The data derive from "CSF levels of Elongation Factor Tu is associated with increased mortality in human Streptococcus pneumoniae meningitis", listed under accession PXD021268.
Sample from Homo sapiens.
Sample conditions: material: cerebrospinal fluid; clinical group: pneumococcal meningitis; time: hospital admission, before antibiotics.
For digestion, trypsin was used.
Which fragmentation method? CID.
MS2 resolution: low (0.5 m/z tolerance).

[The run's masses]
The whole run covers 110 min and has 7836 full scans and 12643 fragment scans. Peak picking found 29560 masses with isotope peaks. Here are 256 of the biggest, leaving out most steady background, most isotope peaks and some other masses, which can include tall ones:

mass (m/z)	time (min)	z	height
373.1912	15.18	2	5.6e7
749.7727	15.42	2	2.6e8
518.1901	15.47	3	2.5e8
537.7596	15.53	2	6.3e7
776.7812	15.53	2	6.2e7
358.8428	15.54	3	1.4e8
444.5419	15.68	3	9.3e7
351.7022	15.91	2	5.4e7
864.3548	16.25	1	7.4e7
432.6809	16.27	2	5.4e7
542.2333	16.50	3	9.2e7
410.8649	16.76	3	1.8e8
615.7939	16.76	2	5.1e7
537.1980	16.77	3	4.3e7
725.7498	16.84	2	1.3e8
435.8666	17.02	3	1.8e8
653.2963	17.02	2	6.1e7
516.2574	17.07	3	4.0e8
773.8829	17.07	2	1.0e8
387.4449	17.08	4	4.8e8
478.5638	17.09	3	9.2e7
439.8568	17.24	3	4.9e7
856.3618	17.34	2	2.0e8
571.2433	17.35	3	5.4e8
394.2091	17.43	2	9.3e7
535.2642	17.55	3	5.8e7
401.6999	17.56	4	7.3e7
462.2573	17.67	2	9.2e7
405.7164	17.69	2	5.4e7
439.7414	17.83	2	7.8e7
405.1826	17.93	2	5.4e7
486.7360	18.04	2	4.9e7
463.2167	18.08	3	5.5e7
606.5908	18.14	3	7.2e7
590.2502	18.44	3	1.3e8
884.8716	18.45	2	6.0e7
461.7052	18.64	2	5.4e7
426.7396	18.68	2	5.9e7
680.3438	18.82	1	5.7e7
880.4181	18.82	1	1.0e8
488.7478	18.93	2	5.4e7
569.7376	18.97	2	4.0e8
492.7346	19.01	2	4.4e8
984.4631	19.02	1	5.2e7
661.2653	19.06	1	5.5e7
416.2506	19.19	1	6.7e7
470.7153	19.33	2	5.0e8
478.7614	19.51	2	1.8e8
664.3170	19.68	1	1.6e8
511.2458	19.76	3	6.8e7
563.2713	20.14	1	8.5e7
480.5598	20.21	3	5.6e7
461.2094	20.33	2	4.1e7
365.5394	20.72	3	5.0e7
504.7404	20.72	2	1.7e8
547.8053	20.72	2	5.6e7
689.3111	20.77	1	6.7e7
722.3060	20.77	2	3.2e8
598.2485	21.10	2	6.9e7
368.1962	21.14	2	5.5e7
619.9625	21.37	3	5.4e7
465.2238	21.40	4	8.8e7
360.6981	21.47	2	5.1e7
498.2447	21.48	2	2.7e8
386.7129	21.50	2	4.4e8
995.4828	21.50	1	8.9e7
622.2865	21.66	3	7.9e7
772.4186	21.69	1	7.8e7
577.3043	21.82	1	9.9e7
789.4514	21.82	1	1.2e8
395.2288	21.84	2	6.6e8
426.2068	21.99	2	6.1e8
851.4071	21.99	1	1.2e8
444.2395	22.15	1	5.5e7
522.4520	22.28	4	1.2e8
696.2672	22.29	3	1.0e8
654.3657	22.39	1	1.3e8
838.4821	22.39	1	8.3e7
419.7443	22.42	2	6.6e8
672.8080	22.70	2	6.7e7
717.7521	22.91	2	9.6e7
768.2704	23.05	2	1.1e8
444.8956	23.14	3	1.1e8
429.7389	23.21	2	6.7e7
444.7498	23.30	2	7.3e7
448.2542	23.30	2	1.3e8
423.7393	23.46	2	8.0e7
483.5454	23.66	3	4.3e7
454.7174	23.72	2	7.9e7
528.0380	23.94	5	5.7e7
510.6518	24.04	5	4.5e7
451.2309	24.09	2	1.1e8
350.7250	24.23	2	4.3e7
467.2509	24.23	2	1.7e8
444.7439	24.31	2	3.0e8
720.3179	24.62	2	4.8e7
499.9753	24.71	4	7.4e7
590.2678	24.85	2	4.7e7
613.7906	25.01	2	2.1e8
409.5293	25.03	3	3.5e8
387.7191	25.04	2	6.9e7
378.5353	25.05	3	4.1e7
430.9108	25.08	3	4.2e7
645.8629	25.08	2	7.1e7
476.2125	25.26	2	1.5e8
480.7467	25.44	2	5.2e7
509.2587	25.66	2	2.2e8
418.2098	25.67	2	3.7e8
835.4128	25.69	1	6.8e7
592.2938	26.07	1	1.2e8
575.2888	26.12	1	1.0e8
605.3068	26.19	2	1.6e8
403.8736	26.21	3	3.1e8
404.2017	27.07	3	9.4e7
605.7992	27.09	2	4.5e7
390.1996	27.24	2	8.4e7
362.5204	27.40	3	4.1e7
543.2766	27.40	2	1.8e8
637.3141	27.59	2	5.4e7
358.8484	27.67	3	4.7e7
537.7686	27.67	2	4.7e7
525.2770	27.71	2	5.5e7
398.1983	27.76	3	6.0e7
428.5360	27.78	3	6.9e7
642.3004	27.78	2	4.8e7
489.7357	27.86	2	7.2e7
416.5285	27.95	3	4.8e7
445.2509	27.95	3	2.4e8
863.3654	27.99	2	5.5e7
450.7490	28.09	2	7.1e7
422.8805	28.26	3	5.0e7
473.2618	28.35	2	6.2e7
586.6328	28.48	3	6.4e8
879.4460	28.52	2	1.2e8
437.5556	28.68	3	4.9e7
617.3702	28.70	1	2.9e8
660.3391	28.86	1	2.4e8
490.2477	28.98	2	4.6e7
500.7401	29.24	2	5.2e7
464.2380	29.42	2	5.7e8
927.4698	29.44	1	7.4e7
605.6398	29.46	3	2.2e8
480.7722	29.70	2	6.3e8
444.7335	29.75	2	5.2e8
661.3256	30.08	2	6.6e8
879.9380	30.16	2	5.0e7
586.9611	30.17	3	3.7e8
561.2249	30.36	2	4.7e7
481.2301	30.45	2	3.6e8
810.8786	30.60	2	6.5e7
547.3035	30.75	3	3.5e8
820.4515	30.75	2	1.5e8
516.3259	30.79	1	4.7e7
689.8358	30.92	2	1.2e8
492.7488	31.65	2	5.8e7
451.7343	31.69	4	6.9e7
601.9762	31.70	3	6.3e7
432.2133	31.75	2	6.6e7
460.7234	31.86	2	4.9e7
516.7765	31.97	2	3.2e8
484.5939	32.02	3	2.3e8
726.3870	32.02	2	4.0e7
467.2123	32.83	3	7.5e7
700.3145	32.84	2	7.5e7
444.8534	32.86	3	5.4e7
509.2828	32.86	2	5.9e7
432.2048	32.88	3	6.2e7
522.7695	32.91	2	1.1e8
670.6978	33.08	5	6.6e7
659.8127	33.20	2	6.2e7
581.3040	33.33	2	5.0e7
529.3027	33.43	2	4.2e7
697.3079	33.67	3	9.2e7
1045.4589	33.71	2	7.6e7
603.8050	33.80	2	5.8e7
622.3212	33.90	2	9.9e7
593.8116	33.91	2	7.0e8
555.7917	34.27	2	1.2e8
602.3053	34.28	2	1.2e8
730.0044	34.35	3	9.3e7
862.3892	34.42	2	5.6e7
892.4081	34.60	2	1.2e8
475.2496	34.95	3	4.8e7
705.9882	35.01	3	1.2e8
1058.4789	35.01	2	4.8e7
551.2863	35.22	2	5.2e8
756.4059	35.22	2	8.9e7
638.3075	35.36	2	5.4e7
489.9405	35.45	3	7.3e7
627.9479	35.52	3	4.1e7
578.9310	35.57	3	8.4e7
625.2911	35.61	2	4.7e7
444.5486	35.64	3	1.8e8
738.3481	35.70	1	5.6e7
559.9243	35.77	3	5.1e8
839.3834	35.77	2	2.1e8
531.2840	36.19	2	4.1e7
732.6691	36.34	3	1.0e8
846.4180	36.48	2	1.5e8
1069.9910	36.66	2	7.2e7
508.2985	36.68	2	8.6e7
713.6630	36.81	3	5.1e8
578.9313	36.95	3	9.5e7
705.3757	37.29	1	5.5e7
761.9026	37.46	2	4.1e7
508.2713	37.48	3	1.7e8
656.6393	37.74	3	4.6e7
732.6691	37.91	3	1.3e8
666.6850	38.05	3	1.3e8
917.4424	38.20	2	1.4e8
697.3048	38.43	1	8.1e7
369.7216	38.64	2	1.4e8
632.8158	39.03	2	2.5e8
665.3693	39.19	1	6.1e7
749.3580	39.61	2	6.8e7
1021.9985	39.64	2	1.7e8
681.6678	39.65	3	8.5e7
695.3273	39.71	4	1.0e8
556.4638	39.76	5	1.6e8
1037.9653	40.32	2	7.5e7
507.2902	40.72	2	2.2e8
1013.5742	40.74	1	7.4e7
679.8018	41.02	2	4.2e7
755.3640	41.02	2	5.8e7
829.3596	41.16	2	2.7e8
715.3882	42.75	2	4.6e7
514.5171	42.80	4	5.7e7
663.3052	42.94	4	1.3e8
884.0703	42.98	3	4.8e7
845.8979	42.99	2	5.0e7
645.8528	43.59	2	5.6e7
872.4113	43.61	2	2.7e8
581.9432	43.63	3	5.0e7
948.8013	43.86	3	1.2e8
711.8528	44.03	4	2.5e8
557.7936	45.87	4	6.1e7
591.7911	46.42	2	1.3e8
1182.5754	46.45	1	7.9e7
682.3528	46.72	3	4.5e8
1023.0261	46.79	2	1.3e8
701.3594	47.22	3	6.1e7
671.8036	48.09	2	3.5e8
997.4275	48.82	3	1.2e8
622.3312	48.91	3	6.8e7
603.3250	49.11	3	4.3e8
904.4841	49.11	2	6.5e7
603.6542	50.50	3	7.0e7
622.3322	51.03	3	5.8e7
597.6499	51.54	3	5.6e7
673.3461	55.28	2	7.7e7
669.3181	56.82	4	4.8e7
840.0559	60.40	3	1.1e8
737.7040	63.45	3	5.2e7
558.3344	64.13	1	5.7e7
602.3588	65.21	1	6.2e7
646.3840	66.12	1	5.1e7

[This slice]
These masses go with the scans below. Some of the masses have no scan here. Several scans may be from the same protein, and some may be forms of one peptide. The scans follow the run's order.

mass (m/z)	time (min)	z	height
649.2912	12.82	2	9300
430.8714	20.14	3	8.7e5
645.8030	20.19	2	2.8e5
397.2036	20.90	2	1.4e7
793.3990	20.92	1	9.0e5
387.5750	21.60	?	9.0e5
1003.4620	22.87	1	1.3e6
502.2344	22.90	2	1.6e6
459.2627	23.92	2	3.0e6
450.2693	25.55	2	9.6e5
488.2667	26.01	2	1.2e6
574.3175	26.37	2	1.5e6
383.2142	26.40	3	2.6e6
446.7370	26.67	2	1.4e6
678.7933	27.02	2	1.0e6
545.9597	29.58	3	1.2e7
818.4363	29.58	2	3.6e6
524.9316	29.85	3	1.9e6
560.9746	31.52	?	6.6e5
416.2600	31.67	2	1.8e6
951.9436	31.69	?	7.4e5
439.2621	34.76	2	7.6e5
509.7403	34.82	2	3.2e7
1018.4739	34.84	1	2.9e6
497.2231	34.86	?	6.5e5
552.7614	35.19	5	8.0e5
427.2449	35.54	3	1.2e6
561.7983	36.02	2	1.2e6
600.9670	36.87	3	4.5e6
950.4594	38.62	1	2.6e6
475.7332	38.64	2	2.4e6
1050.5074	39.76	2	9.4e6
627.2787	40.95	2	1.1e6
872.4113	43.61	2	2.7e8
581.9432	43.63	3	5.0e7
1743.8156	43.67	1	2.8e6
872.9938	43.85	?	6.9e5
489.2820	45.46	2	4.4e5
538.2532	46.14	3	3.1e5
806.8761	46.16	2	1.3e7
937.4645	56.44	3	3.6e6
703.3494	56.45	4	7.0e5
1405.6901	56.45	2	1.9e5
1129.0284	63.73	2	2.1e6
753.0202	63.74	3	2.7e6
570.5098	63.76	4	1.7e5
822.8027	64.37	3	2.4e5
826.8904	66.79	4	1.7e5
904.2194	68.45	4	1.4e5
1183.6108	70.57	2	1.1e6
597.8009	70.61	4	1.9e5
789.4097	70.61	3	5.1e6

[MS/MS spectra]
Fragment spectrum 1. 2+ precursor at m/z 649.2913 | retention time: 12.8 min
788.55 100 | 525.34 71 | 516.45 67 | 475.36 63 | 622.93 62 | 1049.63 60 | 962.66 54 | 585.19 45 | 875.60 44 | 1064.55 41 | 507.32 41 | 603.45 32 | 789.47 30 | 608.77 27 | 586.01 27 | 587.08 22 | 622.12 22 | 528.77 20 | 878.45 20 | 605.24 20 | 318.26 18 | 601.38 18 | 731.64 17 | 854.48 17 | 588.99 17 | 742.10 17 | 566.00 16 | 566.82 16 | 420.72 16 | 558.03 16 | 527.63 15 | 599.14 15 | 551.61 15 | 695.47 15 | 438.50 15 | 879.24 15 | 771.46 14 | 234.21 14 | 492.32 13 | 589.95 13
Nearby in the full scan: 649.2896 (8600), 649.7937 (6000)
Fragment matches: 475.36 y4, 603.45 y5, 731.64 y6, 788.55 y7, 875.60 y8, 438.50 y8^2, 962.66 y9, 1049.63 y10, 525.34 y10^2, 695.47 b7, 771.46 y7-NH3, 318.26 b3-H2O, 492.32 b5-H2O, 789.47 y7 isotope
Top candidate: FTSSSGQQTAQR
Reliability: 99%
Protein: Complement C3 (C3, P01024)

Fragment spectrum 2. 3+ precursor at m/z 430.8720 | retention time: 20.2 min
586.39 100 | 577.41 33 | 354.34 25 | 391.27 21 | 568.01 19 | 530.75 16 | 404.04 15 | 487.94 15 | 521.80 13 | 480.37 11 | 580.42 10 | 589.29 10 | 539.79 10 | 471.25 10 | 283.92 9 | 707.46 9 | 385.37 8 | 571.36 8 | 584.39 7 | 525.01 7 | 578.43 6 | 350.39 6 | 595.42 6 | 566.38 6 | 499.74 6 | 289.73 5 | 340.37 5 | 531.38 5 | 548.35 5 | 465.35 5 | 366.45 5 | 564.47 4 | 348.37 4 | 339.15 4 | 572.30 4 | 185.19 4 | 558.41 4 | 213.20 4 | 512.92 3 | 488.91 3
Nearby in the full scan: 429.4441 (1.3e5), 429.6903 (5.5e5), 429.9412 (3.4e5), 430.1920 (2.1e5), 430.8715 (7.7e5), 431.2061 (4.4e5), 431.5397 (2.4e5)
Fragment matches: 584.39 y5, 539.79 y9^2, 589.29 y10^2, 213.20 b2, 289.73 b5^2, 707.46 b6, 354.34 b6^2, 521.80 b9^2, 586.39 b10^2, 391.27 b10^3, 566.38 y5-H2O, 283.92 y5-H2O^2, 580.42 y10-H2O^2, 577.41 b10-H2O^2, 185.19 a2, 471.25 y8^2 or b8^2
Top candidate: LVHVEEPHTET
Reliability: 99%
Protein: Alpha-2-macroglobulin (A2M, P01023)

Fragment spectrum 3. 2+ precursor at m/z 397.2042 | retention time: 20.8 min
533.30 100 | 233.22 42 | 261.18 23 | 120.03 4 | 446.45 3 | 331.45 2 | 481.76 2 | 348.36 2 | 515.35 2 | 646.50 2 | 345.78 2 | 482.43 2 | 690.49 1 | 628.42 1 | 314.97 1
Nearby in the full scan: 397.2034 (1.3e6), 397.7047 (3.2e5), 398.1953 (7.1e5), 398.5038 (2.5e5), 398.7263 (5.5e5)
Fragment matches: 331.45 y3, 446.45 y4, 533.30 y5, 261.18 b2, 348.36 b3, 515.35 y5-H2O, 233.22 a2
Top candidate: FISDGVR
Reliability: 99%
Protein: Complement C3 (C3, P01024)

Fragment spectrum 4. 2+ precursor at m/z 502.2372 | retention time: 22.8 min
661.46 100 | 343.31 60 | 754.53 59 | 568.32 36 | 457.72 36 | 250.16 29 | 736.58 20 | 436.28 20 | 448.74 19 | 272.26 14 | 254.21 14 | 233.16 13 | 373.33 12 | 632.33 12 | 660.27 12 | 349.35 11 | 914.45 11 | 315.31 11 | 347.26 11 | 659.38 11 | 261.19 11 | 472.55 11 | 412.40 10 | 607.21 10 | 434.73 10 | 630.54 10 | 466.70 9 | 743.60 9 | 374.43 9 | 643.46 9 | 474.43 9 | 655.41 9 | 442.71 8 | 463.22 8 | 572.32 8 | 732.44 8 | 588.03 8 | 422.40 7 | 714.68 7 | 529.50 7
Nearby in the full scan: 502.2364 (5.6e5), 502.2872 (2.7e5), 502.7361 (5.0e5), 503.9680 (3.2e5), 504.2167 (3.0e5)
Fragment matches: 250.16 y2, 349.35 y3, 436.28 y4, 661.46 y6, 732.44 y7, 272.26 b3, 343.31 b4, 568.32 b6, 655.41 b7, 754.53 b8, 914.45 b9, 233.16 y2-NH3, 254.21 b3-H2O, 422.40 b5-H2O, 736.58 b8-H2O, 315.31 a4
Top candidate: VTAAPQSVC[+57.0215]A
Reliability: 99%
Protein: Alpha-2-macroglobulin (A2M, P01023)

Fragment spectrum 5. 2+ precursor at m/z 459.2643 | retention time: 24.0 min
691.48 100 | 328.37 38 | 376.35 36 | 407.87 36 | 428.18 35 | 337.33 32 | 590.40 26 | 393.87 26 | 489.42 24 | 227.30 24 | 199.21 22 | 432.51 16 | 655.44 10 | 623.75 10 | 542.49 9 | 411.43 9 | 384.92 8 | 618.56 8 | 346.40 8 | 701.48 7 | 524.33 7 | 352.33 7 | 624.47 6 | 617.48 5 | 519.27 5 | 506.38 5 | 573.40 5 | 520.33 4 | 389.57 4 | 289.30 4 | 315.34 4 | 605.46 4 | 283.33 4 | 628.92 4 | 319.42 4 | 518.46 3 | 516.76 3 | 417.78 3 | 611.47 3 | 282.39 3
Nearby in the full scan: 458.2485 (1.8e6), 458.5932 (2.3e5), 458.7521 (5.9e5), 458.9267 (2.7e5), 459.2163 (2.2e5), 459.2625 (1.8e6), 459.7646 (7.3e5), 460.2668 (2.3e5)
Fragment matches: 289.30 y2, 376.35 y3, 489.42 y4, 590.40 y5, 691.48 y6, 346.40 y6^2, 227.30 b2, 328.37 b3, 542.49 b5, 573.40 y5-NH3, 337.33 y6-H2O^2, 393.87 y7-H2O^2, 411.43 b4-H2O, 611.47 b6-H2O, 199.21 a2
Top candidate: LLTTLSNR
Reliability: 99%
Protein: Vitamin D-binding protein (GC, P02774)

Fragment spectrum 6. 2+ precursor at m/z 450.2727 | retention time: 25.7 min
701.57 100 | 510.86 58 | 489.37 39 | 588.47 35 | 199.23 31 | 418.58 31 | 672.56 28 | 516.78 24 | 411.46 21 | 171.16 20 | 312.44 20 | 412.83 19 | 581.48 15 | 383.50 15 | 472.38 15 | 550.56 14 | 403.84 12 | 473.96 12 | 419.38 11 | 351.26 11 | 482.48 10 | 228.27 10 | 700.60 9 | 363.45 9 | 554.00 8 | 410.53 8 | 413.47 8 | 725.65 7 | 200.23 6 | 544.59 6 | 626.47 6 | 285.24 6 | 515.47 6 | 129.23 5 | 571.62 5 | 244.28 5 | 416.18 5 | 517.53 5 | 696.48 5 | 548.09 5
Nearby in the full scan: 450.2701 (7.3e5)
Fragment matches: 489.37 y4, 588.47 y5, 701.57 y6, 351.26 y6^2, 199.23 b2, 312.44 b3, 411.46 b4, 482.48 b5, 581.48 b6, 129.23 y1-H2O, 472.38 y4-NH3, 171.16 a2, 725.65 a7
Top candidate: VVLVAVD[+57.0215]K
Reliability: 60%
Next best: VVLVAVDK[+57.0215] [10%]
These differ only in where the modification sits.
Protein: Complement C3 (C3, P01024), if the peptide is right

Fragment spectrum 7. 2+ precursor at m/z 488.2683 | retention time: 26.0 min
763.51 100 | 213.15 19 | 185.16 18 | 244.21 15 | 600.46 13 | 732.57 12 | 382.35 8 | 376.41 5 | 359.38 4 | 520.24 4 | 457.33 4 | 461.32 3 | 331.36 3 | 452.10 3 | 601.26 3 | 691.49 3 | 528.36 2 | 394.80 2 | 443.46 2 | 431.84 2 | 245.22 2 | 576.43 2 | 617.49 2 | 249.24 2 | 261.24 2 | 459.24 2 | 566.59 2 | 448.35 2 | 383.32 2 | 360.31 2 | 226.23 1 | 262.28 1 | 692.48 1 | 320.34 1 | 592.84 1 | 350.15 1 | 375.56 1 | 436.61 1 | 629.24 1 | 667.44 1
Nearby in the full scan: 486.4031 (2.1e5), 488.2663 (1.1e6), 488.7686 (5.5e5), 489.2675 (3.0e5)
Fragment matches: 244.21 y2, 359.38 y3, 600.46 y5, 763.51 y6, 382.35 y6^2, 213.15 b2, 376.41 b3, 732.57 b6, 185.16 a2, 360.31 y3 isotope
Top candidate: LVYIQDPK
Reliability: 99%
Protein: Alpha-2-macroglobulin (A2M, P01023)

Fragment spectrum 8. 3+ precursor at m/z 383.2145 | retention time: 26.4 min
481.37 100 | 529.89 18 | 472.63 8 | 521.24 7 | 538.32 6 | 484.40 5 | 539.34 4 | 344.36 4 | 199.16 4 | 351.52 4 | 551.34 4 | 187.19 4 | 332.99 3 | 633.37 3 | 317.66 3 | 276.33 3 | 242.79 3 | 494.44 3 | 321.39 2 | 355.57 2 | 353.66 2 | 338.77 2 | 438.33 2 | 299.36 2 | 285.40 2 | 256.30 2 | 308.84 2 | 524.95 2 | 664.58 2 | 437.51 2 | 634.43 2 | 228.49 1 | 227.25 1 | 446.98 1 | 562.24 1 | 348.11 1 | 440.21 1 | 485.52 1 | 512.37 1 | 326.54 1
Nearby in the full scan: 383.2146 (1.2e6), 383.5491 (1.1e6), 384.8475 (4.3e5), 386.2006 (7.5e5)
Fragment matches: 187.19 y2, 438.33 y4, 551.34 y5, 276.33 y5^2, 332.99 y6^2, 484.40 b4, 242.79 b4^2, 481.37 b8^2, 529.89 b9^2, 472.63 b8-H2O^2, 485.52 b4 isotope
Top candidate: VRVELLHNPA
Reliability: 99%
Protein: Complement C3 (C3, P01024)

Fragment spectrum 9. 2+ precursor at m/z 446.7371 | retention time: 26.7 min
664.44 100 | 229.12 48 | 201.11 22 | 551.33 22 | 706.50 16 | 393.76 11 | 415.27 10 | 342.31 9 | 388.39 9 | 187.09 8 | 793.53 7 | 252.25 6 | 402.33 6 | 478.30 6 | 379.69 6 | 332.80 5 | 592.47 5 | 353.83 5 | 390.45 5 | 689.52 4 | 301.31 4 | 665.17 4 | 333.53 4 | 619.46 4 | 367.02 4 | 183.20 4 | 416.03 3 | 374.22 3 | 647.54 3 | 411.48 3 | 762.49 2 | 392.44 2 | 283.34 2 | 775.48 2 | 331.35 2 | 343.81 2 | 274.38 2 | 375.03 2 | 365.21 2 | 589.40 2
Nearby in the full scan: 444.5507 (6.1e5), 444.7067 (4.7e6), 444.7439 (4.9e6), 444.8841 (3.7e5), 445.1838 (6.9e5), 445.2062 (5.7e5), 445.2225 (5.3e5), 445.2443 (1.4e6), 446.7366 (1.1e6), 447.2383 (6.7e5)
Relative to scan 8, the neutral mass is about 255.16 Da lighter. Shared peaks include that scan's y2, y5 and y6^2. Shifted by that mass: that scan's b4 to 229.12 (b2 here).
Fragment matches: 187.09 y2, 301.31 y3, 551.33 y5, 664.44 y6, 332.80 y6^2, 793.53 y7, 229.12 b2, 342.31 b3, 592.47 b5, 706.50 b6, 647.54 y6-NH3, 388.39 y7-H2O^2, 689.52 b6-NH3, 201.11 a2
Top candidate: VELLHNPA
Reliability: 99%
Protein: Complement C3 (C3, P01024)

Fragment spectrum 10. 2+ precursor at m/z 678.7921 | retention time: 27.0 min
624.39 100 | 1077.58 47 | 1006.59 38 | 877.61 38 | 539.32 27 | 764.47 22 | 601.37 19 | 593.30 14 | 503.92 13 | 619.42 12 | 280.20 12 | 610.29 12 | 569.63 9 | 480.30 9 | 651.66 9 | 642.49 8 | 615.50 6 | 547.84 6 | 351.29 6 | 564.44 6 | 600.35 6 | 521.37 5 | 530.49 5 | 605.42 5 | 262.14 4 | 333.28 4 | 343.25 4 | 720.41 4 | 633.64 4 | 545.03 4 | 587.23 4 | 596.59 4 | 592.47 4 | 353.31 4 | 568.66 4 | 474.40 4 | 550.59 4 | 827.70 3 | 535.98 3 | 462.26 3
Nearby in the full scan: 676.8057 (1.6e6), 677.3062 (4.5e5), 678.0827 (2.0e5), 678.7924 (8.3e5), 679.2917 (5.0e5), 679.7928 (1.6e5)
Fragment matches: 280.20 y2, 351.29 y3, 480.30 y4, 593.30 y5, 564.44 b5, 651.66 b6, 764.47 b7, 877.61 b8, 1006.59 b9, 503.92 b9^2, 1077.58 b10, 539.32 b10^2, 619.42 b11^2, 262.14 y2-H2O, 333.28 y3-H2O, 462.26 y4-H2O
Top candidate: KC[+57.0215]STSSLLEAC[+57.0215]T
Reliability: 99%
Protein: Serotransferrin (TF, P02787)

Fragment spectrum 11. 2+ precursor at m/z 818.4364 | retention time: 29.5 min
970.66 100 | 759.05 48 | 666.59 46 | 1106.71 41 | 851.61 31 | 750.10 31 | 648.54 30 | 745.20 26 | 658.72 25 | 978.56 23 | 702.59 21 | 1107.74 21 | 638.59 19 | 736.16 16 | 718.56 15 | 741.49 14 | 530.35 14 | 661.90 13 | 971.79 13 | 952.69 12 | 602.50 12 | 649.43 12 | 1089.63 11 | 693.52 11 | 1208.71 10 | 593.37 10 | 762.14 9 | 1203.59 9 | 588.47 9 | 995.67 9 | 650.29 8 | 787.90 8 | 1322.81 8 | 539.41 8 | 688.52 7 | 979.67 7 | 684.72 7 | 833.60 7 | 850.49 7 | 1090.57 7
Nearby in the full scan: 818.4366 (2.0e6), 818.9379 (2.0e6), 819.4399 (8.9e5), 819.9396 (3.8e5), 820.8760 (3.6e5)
Fragment matches: 530.35 y5, 970.66 y9, 1107.74 y10, 1208.71 y11, 1322.81 y12, 661.90 y12^2, 718.56 y13^2, 762.14 y14^2, 666.59 b6, 850.49 b8, 978.56 b9, 1106.71 b10, 602.50 b11^2, 702.59 b13^2, 759.05 b14^2, 952.69 y9-H2O, 648.54 b6-H2O, 833.60 b8-NH3, 1089.63 b10-NH3, 971.79 y9 isotope, 979.67 b9 isotope, 1090.57 b10-NH3 isotope
Top candidate: LSINTHPSQKPLSIT
Reliability: 99%
Protein: Complement C3 (C3, P01024)

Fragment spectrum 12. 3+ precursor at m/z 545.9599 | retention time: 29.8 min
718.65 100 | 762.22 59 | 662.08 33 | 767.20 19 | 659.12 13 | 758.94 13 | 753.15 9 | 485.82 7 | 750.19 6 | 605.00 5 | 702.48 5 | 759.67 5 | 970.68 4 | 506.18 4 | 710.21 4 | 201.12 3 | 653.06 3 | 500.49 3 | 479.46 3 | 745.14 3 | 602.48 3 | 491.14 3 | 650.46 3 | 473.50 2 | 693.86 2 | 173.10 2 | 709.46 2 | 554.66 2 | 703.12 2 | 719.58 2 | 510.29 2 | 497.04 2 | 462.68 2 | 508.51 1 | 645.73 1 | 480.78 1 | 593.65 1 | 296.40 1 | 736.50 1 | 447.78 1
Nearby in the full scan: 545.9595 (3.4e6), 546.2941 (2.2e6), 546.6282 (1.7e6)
Same neutral mass as scan 11, at another charge and at about the same time. Shared peaks include that scan's b11^2, b13^2, b14^2, y9, y12^2, y13^2 and y14^2.
Fragment matches: 970.68 y9, 485.82 y9^2, 605.00 y11^2, 662.08 y12^2, 718.65 y13^2, 479.46 y13^3, 762.22 y14^2, 201.12 b2, 602.48 b11^2, 659.12 b12^2, 702.48 b13^2, 758.94 b14^2, 653.06 y12-H2O^2, 753.15 y14-H2O^2
Top candidate: LSINTHPSQKPLSIT
Reliability: 99%
Protein: Complement C3 (C3, P01024)

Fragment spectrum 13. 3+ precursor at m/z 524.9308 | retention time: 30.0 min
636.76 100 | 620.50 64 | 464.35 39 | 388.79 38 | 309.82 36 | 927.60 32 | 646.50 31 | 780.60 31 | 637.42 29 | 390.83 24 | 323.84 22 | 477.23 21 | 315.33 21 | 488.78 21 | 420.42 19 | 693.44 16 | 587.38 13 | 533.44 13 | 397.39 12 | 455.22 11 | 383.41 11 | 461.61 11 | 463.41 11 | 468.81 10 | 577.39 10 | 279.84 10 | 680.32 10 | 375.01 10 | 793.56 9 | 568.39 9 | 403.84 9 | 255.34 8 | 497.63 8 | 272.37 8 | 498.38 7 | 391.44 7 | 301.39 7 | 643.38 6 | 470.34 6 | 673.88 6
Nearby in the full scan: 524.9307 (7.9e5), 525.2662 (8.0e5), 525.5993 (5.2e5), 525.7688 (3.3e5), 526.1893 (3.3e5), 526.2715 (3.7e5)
Fragment matches: 420.42 y4, 533.44 y5, 620.50 y6, 780.60 y7, 390.83 y7^2, 927.60 y8, 464.35 y8^2, 673.88 y12^2, 646.50 b6, 323.84 b6^2, 793.56 b7, 397.39 b7^2, 477.23 b8^2, 577.39 b10^2, 568.39 b10-H2O^2
Top candidate: LLHNPAFC[+57.0215]SLATTK
Reliability: 90%
Protein: Complement C3 (C3, P01024)

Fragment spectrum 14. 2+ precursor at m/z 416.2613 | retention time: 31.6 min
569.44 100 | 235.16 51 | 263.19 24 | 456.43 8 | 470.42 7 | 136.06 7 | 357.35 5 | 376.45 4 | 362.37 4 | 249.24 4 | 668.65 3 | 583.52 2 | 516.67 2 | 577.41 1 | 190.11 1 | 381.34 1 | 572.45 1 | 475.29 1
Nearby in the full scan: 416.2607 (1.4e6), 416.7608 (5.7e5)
Fragment matches: 357.35 y3, 456.43 y4, 569.44 y5, 668.65 y6, 263.19 b2, 376.45 b3, 475.29 b4, 572.45 b5, 235.16 a2
Top candidate: YVIVPLK
Reliability: 99%
Protein: Complement C3 (C3, P01024)

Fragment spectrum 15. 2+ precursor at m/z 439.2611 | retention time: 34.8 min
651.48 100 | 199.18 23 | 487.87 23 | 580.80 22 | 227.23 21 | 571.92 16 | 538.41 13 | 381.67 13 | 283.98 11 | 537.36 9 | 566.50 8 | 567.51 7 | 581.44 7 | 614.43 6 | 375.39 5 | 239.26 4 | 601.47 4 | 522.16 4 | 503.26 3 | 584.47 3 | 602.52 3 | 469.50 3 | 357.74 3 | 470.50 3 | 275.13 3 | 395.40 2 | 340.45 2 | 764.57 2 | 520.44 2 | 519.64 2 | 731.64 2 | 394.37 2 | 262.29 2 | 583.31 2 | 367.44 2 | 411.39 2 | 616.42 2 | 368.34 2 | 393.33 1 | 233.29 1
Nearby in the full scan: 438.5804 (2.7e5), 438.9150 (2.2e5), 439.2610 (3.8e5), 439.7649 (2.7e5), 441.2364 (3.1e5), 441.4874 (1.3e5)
Fragment matches: 375.39 y3, 538.41 y4, 651.48 y5, 764.57 y6, 227.23 b2, 340.45 b3, 503.26 b4, 520.44 y4-H2O, 199.18 a2
Top candidate: LIIYLDK
Reliability: 99%
Protein: Complement C3 (C3, P01024)

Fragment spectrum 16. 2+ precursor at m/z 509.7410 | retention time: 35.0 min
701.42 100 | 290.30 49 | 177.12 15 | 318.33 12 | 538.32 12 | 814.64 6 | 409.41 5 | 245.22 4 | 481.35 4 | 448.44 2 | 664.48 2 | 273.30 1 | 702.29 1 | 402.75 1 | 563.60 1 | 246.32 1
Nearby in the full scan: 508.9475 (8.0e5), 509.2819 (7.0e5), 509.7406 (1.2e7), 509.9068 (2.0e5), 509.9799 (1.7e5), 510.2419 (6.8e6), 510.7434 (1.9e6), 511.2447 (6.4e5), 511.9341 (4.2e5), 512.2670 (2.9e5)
Fragment matches: 701.42 y6, 814.64 y7, 318.33 b3, 177.12 a2, 290.30 y2 or a3, 702.29 y6 isotope
Top candidate: M[+15.9949]GLSPNLDR
Reliability: 95%
Protein: Isoform 3 of Mitochondrial dynamics protein MID49 (MIEF2, Q96C03-3)

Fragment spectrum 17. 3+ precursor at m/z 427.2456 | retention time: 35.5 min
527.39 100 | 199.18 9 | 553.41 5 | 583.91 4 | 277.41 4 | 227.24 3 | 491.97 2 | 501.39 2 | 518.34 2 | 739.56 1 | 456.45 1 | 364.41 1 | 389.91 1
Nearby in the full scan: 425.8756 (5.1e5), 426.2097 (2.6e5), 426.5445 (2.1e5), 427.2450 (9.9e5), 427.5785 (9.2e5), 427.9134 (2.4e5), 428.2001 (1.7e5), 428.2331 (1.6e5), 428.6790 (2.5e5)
Fragment matches: 456.45 y4, 277.41 y5^2, 739.56 y6, 491.97 y8^2, 527.39 y9^2, 583.91 y10^2, 227.24 b2, 199.18 a2
Top candidate: LIADKWPALPR
Reliability: 99%
Protein: Matrix metalloproteinase-9 (MMP9, P14780)

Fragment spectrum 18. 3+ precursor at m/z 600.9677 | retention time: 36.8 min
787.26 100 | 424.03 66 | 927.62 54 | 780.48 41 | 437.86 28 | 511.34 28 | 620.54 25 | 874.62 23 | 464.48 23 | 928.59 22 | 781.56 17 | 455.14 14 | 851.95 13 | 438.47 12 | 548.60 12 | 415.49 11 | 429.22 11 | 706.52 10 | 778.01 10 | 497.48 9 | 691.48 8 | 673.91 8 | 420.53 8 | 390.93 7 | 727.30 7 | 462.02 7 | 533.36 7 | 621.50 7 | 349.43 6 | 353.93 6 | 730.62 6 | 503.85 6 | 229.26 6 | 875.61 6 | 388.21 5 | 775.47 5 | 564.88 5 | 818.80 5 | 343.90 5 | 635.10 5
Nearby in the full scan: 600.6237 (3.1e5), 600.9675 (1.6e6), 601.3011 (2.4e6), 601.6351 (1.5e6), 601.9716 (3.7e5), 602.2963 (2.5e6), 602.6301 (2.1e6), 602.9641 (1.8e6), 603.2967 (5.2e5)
Relative to scan 13, the neutral mass is about 228.11 Da heavier. Recurring here: that scan's y5, y6, y7, y7^2, y8, y8^2 and y12^2. Moved by the same mass, divided by the ion's charge: that scan's b6 to 874.62 (b8 here), b6^2 to 437.86 (b8^2 here), b7^2 to 511.34 (b9^2 here), b10^2 to 691.48 (b12^2 here).
Fragment matches: 349.43 y3, 533.36 y5, 620.54 y6, 780.48 y7, 390.93 y7^2, 927.62 y8, 464.48 y8^2, 548.60 y10^2, 673.91 y12^2, 730.62 y13^2, 787.26 y14^2, 229.26 b2, 706.52 b6, 353.93 b6^2, 874.62 b8, 437.86 b8^2, 511.34 b9^2, 635.10 b11^2, 691.48 b12^2, 621.50 y6 isotope, 781.56 y7 isotope, 875.61 b8 isotope, 928.59 y8 isotope
Top candidate: VELLHNPAFC[+57.0215]SLATTK
Reliability: 99%
Protein: Complement C3 (C3, P01024)

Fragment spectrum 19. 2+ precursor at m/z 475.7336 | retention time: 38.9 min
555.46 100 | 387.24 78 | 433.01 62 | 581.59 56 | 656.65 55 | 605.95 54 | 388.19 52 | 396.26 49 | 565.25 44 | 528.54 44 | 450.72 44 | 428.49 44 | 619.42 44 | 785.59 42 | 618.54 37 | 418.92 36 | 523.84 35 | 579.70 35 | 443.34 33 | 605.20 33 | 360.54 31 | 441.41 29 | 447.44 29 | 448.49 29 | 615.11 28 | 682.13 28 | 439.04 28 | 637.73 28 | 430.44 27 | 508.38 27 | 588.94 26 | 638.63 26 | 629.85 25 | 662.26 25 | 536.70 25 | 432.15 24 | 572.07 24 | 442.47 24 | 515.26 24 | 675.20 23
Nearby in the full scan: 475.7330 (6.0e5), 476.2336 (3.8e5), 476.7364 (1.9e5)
Fragment matches: 396.26 y3, 555.46 b5, 656.65 b6, 785.59 b7
Top candidate: IAELQTEF
Reliability: 98%
Protein: General transcription factor II-I repeat domain-containing protein 2A (GTF2IRD2, Q86UP8)

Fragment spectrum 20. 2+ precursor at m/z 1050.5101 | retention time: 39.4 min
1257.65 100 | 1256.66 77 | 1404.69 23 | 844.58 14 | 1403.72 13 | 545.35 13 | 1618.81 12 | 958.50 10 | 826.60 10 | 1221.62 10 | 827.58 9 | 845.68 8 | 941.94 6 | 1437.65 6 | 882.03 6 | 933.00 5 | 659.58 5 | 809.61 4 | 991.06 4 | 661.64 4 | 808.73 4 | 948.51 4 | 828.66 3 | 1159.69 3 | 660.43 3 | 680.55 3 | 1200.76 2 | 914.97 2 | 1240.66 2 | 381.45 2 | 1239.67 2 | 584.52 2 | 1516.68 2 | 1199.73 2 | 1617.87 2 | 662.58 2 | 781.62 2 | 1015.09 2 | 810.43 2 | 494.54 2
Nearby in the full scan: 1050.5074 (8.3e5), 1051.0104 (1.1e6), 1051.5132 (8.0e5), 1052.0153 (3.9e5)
Fragment matches: 1159.69 y10, 1256.66 y11, 1403.72 y12, 1516.68 y13, 1617.87 y14, 809.61 y14^2, 1015.09 y18^2, 584.52 b6, 844.58 b8, 1239.67 y11-NH3, 680.55 b7-NH3, 826.60 b8-H2O, 845.68 b8 isotope
Top candidate: ANPTVTLFPPSSE[+57.0215]ELQANK
Reliability: 20%
Next best: ANPTVTLFPPSSEE[+57.0215]LQANK [15%]
These differ only in where the modification sits.
Protein: Immunoglobulin lambda-1 light chain (P0DOX8) (or a close relative), if the peptide is right

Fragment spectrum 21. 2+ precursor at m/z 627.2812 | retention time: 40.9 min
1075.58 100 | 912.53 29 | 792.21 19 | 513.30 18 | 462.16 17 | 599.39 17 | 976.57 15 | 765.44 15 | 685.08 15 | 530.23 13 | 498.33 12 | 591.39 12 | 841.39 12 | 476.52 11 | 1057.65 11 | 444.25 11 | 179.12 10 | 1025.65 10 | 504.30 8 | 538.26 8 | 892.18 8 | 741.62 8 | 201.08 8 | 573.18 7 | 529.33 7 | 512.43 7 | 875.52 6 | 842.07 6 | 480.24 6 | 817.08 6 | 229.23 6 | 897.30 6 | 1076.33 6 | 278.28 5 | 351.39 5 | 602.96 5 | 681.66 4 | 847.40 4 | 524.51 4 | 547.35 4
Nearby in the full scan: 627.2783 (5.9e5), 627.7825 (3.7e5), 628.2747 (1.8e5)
Fragment matches: 179.12 y1, 278.28 y2, 765.44 y6, 912.53 y7, 1025.65 y8, 513.30 y8^2, 229.23 b2, 875.52 b7, 976.57 b8, 1075.58 b9, 591.39 y5-H2O, 504.30 y8-H2O^2, 1057.65 b9-H2O, 201.08 a2
Top candidate: DLLFRDDTVC[+57.0215]
Reliability: 99%
Protein: Serotransferrin (TF, P02787)

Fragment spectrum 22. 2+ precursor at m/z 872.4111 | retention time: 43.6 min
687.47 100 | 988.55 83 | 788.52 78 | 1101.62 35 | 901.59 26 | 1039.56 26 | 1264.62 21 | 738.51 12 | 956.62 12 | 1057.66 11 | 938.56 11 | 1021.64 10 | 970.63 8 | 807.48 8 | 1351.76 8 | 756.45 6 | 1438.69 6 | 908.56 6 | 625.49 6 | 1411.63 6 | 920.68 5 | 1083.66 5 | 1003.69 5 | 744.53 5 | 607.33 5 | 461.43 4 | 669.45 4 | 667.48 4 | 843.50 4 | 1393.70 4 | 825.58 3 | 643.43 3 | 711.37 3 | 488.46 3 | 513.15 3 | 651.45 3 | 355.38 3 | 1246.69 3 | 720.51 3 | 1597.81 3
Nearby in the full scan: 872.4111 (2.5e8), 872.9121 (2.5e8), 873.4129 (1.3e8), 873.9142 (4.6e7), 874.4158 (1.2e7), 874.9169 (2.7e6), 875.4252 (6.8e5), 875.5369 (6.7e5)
Fragment matches: 461.43 y3, 687.47 y5, 788.52 y6, 901.59 y7, 988.55 y8, 1101.62 y9, 1264.62 y10, 1351.76 y11, 1438.69 y12, 643.43 b6, 756.45 b7, 843.50 b8, 956.62 b9, 1057.66 b10, 1411.63 b13, 1597.81 b14, 669.45 y5-H2O, 970.63 y8-H2O, 1083.66 y9-H2O, 1246.69 y10-H2O, 667.48 y11-H2O^2, 625.49 b6-H2O, 738.51 b7-H2O, 825.58 b8-H2O, 938.56 b9-H2O, 1039.56 b10-H2O, 1393.70 b13-H2O
Top candidate: YAASSYLSLTPEQWK
Reliability: 99%
Protein: Immunoglobulin lambda-1 light chain (P0DOX8) (or a close relative)

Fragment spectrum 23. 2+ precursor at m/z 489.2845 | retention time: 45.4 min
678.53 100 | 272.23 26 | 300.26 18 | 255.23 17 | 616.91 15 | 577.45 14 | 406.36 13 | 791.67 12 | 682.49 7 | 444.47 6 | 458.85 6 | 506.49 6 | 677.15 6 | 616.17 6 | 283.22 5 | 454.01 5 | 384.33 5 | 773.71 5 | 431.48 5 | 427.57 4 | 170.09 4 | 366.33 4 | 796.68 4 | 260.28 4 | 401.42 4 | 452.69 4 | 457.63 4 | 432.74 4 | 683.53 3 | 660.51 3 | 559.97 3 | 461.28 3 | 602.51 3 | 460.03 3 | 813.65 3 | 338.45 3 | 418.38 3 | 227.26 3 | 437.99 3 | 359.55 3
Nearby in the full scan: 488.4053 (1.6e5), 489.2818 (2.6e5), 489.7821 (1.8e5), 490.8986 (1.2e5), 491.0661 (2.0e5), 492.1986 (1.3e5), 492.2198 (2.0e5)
Fragment matches: 260.28 y2, 506.49 y4, 577.45 y5, 678.53 y6, 791.67 y7, 300.26 b2, 401.42 b3, 660.51 y6-H2O, 813.65 b7-H2O, 272.23 a2
Top candidate: WLTAFVLK
Reliability: 99%
Protein: Alpha-2-macroglobulin (A2M, P01023) (or a close relative)

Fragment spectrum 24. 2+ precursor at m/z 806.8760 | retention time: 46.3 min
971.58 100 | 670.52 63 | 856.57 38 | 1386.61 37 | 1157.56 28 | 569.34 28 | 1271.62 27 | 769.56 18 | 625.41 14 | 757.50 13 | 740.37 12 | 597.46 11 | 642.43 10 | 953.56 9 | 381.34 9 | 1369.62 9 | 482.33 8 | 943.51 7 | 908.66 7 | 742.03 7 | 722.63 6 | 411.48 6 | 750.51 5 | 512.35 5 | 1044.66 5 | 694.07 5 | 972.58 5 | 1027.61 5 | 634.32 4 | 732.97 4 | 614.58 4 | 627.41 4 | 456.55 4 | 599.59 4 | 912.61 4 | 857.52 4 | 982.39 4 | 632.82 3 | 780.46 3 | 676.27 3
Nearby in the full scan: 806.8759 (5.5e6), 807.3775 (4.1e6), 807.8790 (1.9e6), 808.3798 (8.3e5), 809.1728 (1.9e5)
Fragment matches: 381.34 y3, 482.33 y4, 569.34 y5, 670.52 y6, 769.56 y7, 856.57 y8, 971.58 y9, 1157.56 y10, 1271.62 y11, 1386.61 y12, 694.07 y12^2, 750.51 y13^2, 456.55 b4, 642.43 b5, 757.50 b6, 943.51 b8, 1044.66 b9, 953.56 y9-H2O, 627.41 y11-H2O^2, 1369.62 y12-NH3, 625.41 b5-NH3, 740.37 b6-NH3, 1027.61 b9-NH3, 614.58 a5, 857.52 y8 isotope, 972.58 y9 isotope
Top candidate: LLDNWDSVTSTFSK
Reliability: 99%
Protein: Apolipoprotein A-I (APOA1, P02647)

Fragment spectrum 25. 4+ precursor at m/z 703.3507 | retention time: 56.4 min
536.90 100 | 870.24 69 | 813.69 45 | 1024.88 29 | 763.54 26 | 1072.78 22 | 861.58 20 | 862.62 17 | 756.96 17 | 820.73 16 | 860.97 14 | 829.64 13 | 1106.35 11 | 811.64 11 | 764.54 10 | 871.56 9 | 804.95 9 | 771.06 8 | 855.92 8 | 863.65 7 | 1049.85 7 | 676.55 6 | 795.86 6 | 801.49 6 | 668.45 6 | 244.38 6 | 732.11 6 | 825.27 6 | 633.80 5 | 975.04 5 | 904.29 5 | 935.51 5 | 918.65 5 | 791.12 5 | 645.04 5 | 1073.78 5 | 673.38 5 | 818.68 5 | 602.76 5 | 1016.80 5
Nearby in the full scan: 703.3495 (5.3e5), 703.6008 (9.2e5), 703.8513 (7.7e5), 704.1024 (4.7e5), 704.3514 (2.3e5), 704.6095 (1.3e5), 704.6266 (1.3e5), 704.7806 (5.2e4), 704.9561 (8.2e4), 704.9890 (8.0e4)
Fragment matches: 763.54 y6, 1072.78 y9, 536.90 y9^2, 871.56 y22^3, 756.96 b13^2, 813.69 b14^2, 870.24 b15^2, 918.65 b16^2, 975.04 b17^2, 1024.88 b18^2, 1106.35 b19^2, 860.97 b15-H2O^2, 764.54 y6 isotope, 1073.78 y9 isotope
Top candidate: VVSMDENFHPLNELIPLVYIQDPK
Reliability: 90%
Protein: Alpha-2-macroglobulin (A2M, P01023)

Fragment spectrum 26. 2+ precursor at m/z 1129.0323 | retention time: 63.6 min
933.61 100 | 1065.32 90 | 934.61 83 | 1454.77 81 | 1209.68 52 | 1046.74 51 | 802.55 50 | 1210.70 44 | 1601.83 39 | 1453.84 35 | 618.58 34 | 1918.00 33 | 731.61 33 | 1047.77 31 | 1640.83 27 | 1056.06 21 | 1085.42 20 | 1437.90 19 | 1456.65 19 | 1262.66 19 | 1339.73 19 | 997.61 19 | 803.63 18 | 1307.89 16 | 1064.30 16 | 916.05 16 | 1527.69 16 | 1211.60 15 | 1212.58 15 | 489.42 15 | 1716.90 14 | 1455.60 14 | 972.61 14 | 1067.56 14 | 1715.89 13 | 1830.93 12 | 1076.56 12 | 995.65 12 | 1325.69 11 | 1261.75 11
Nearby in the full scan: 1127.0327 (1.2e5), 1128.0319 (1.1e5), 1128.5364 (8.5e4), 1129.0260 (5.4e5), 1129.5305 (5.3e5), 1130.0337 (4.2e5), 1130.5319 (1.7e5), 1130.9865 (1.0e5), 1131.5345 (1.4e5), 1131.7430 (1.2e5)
Fragment matches: 489.42 y4, 618.58 y5, 731.61 y6, 802.55 y7, 933.61 y8, 1046.74 y9, 1209.68 y10, 1453.84 y12, 1715.89 y14, 1437.90 b12-H2O, 803.63 y7 isotope, 1047.77 y9 isotope, 1210.70 y10 isotope, 1716.90 y14 isotope
Top candidate: VQLSNDFDEYIMAIEQTIK
Reliability: 99%
Protein: Complement C3 (C3, P01024)

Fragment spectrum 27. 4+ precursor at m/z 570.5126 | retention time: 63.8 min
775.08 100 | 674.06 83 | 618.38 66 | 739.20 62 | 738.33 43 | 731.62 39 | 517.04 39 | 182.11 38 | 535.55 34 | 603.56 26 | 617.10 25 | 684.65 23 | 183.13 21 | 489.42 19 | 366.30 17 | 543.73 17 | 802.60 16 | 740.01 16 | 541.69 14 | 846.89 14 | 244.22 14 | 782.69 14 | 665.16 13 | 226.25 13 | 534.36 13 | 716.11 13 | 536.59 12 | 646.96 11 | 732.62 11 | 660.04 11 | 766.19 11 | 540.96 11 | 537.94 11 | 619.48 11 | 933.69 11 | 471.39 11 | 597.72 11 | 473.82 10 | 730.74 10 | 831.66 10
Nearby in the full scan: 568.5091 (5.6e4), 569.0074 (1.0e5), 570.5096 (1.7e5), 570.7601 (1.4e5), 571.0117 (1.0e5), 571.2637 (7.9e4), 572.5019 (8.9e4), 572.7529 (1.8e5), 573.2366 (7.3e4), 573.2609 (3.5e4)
Fragment matches: 489.42 y4, 618.38 y5, 731.62 y6, 366.30 y6^2, 802.60 y7, 933.69 y8, 738.33 y12^2, 535.55 b9^2, 674.06 b11^2, 775.08 b13^2, 831.66 b14^2, 665.16 b11-H2O^2, 766.19 b13-H2O^2, 471.39 y4-H2O or b8^2, 619.48 y5 isotope, 732.62 y6 isotope
Top candidate: VQLSNDFDEYIMAIEQTIK + a sodium ion in place of a proton (+21.982 Da) (site open)
Reliability: 40%
Protein: Complement C3 (C3, P01024), if the peptide is right

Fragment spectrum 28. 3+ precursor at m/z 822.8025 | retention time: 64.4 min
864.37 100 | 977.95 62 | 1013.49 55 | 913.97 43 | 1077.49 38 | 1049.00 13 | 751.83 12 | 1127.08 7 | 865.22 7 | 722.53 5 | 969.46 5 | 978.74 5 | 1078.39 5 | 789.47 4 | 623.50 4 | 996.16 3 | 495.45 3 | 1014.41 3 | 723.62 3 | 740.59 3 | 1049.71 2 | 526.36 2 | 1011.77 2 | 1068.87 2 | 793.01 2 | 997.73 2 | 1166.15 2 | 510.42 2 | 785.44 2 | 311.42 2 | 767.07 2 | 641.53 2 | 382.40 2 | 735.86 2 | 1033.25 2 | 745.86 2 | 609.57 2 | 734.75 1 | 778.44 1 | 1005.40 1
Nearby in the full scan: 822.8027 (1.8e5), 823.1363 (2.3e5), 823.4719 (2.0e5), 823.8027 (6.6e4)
Fragment matches: 864.37 y16^2, 913.97 y17^2, 1013.49 y19^2, 1077.49 y21^2, 1127.08 y22^2, 751.83 y22^3, 740.59 b8, 495.45 b6-H2O, 722.53 b8-H2O, 977.95 y8 or y18^2, 1049.00 y20^2 or y9
Top candidate: LTVGAAQVPAQLLVGALRVLAYSR
Reliability: 90%
Protein: Monocyte differentiation antigen CD14 (CD14, P08571)

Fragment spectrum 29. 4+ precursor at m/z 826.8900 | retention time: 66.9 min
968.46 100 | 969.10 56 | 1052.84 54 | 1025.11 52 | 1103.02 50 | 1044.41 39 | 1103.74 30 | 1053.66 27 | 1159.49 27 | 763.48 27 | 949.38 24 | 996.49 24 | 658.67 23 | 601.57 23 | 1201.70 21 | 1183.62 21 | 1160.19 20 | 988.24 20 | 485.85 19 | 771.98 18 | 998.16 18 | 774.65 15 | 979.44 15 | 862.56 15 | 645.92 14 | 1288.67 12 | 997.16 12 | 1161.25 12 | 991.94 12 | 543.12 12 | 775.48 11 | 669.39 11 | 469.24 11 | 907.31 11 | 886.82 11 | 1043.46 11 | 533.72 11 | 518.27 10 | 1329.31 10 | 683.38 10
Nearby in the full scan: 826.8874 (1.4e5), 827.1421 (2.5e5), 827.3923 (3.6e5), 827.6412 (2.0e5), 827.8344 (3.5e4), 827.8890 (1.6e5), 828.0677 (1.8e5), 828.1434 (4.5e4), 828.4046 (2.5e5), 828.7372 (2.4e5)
Fragment matches: 518.27 y4, 763.48 y6, 862.56 y7, 1201.70 y10, 601.57 y10^2, 968.46 y16^2, 1103.02 y19^2, 1159.49 y20^2, 1052.84 b19^2, 1183.62 y10-H2O
Top candidate: QDSLSSQNQLGVLPLSWDIPELVNMGQWK with a sodium ion in place of a proton (+21.982 Da); the site is not settled
Reliability: 40%
Protein: Complement C3 (C3, P01024), if the peptide is right

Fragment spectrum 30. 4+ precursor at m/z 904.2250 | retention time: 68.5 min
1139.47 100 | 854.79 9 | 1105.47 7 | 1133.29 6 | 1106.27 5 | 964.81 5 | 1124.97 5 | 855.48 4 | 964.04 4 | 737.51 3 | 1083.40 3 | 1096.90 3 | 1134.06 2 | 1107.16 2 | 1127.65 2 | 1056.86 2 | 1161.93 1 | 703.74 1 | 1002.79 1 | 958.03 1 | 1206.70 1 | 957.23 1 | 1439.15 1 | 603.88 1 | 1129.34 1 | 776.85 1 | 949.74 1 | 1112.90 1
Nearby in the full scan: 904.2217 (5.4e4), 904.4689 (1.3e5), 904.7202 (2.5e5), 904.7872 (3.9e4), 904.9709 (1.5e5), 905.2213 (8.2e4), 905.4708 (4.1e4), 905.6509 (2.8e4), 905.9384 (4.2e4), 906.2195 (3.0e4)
Fragment matches: -
Top candidate: no confident match

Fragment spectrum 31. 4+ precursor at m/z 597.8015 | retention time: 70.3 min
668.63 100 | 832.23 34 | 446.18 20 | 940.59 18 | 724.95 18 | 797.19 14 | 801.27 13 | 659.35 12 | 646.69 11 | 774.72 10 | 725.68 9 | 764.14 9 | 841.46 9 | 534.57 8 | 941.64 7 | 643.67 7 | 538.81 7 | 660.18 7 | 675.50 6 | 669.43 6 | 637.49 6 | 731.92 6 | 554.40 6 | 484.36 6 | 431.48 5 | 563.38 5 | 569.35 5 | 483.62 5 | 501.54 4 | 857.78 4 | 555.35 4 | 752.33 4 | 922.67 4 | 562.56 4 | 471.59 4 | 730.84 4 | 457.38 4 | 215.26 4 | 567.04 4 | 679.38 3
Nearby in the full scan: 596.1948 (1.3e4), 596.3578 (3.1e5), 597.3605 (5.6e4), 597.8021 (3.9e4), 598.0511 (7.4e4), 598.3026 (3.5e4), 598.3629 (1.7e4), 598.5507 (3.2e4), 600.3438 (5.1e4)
Fragment matches: 675.50 y6, 563.38 y10^2, 668.63 y12^2, 724.95 y13^2, 774.72 y14^2, 832.23 y15^2, 484.36 b5, 841.46 b8, 940.59 b9, 801.27 b15^2, 941.64 b9 isotope
Top candidate: VPTADLEDVLPLAEDITNILSK + a sodium ion in place of a proton (+21.982 Da) (site open)
Reliability: 40%
Protein: Vitamin D-binding protein (GC, P02774), if the peptide is right

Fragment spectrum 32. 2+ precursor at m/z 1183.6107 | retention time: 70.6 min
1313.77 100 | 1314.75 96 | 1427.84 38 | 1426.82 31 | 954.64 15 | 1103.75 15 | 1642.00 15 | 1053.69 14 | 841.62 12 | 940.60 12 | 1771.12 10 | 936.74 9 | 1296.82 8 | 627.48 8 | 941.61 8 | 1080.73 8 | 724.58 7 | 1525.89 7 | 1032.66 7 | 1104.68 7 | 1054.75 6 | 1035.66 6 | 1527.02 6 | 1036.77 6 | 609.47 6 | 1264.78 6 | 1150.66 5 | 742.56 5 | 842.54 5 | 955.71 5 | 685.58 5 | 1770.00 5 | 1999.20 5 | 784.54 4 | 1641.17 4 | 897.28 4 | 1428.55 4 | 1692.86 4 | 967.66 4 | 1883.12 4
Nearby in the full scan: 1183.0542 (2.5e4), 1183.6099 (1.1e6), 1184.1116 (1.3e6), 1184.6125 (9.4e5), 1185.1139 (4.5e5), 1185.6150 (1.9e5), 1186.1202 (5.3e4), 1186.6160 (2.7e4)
Fragment matches: 1032.66 y9, 1103.75 y10, 1313.77 y12, 1426.82 y13, 1525.89 y14, 1641.17 y15, 1770.00 y16, 1883.12 y17, 841.62 b8, 940.60 b9, 1053.69 b10, 1150.66 b11, 1296.82 y12-NH3, 1035.66 b10-H2O, 842.54 b8 isotope, 941.61 b9 isotope, 1054.75 b10 isotope, 1104.68 y10 isotope, 1314.75 y12 isotope, 1527.02 y14 isotope
Top candidate: VPTADLEDVLPLAEDITNILSK
Reliability: 90%
Protein: Vitamin D-binding protein (GC, P02774)

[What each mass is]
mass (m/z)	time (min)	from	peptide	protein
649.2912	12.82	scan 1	FTSSSGQQTAQR	C3
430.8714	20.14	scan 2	LVHVEEPHTET	A2M
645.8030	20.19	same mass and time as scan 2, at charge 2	LVHVEEPHTET	A2M
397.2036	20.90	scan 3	FISDGVR	C3
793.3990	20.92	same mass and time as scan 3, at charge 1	FISDGVR	C3
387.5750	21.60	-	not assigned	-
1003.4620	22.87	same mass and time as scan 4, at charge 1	VTAAPQSVC[+57.0215]A	A2M
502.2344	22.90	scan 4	VTAAPQSVC[+57.0215]A	A2M
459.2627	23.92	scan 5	LLTTLSNR	GC
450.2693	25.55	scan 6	VVLVAVD[+57.0215]K (uncertain)	C3, if the peptide is right
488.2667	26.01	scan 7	LVYIQDPK	A2M
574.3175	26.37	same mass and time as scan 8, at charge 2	VRVELLHNPA	C3
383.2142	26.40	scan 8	VRVELLHNPA	C3
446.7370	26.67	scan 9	VELLHNPA	C3
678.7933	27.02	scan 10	KC[+57.0215]STSSLLEAC[+57.0215]T	TF
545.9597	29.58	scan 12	LSINTHPSQKPLSIT	C3
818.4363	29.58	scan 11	LSINTHPSQKPLSIT	C3
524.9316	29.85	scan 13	LLHNPAFC[+57.0215]SLATTK	C3
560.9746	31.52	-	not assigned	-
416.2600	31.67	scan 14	YVIVPLK	C3
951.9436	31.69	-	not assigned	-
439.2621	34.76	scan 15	LIIYLDK	C3
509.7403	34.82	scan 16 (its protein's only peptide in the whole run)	M[+15.9949]GLSPNLDR	MIEF2 (rests on one peptide)
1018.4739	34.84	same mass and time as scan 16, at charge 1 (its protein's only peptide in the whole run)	M[+15.9949]GLSPNLDR	MIEF2 (rests on one peptide)
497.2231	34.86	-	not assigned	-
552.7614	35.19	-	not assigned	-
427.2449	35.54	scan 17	LIADKWPALPR	MMP9
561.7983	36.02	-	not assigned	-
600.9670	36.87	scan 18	VELLHNPAFC[+57.0215]SLATTK	C3
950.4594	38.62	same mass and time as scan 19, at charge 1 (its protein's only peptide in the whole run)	IAELQTEF	GTF2IRD2 (rests on one peptide)
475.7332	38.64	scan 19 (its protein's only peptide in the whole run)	IAELQTEF	GTF2IRD2 (rests on one peptide)
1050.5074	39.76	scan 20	ANPTVTLFPPSSE[+57.0215]ELQANK (only a guess)	Immunoglobulin lambda-1 light chain (P0DOX8) (or a close relative), if the peptide is right
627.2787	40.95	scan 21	DLLFRDDTVC[+57.0215]	TF
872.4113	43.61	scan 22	YAASSYLSLTPEQWK	Immunoglobulin lambda-1 light chain (P0DOX8) (or a close relative)
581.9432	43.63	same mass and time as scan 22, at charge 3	YAASSYLSLTPEQWK	Immunoglobulin lambda-1 light chain (P0DOX8) (or a close relative)
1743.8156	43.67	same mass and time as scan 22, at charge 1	YAASSYLSLTPEQWK	Immunoglobulin lambda-1 light chain (P0DOX8) (or a close relative)
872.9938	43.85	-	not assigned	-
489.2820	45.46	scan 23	WLTAFVLK	A2M (or a close relative)
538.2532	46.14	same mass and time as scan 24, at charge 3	LLDNWDSVTSTFSK	APOA1
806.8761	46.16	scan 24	LLDNWDSVTSTFSK	APOA1
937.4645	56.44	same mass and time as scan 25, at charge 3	VVSMDENFHPLNELIPLVYIQDPK	A2M
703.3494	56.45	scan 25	VVSMDENFHPLNELIPLVYIQDPK	A2M
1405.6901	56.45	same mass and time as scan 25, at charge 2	VVSMDENFHPLNELIPLVYIQDPK	A2M
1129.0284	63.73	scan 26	VQLSNDFDEYIMAIEQTIK	C3
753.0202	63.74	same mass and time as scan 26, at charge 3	VQLSNDFDEYIMAIEQTIK	C3
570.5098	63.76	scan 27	VQLSNDFDEYIMAIEQTIK + a sodium ion in place of a proton (+21.982 Da) (site open) (only a guess)	C3, if the peptide is right
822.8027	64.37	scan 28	LTVGAAQVPAQLLVGALRVLAYSR	CD14
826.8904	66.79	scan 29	QDSLSSQNQLGVLPLSWDIPELVNMGQWK with a sodium ion in place of a proton (+21.982 Da); the site is not settled (only a guess)	C3, if the peptide is right
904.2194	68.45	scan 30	not assigned	-
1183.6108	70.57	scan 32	VPTADLEDVLPLAEDITNILSK	GC
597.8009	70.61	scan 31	VPTADLEDVLPLAEDITNILSK with a sodium ion in place of a proton (+21.982 Da) (unlocalised) (only a guess)	GC, if the peptide is right
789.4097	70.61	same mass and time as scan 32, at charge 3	VPTADLEDVLPLAEDITNILSK	GC

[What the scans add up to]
- Scans 1, 3, 8, 9, 11, 12, 13, 14, 15, 18 and 26: 10 peptides of Complement C3 (C3, P01024). These scans cover residues 409-423, 646-657, 862-879, 898-904, 920-926, 1444-1450 and 1552-1570 of its 1663 residues. Scans 6, 27 and 29 may belong here too.
- Scans 2, 4, 7, 23 and 25: 5 peptides of Alpha-2-macroglobulin (A2M, P01023). These scans cover residues 148-171, 587-596, 720-730 and 1040-1047 of its 1474 residues. 1 of the peptides could also come from a close relative.
- Scans 5 and 32: 2 peptides of Vitamin D-binding protein (GC, P02774). These scans cover residues 211-218 and 243-264 of its 474 residues. Scan 31 may belong here too.
- Scans 10 and 21: 2 peptides of Serotransferrin (TF, P02787). These scans cover residues 647-656 and 683-694 of its 698 residues.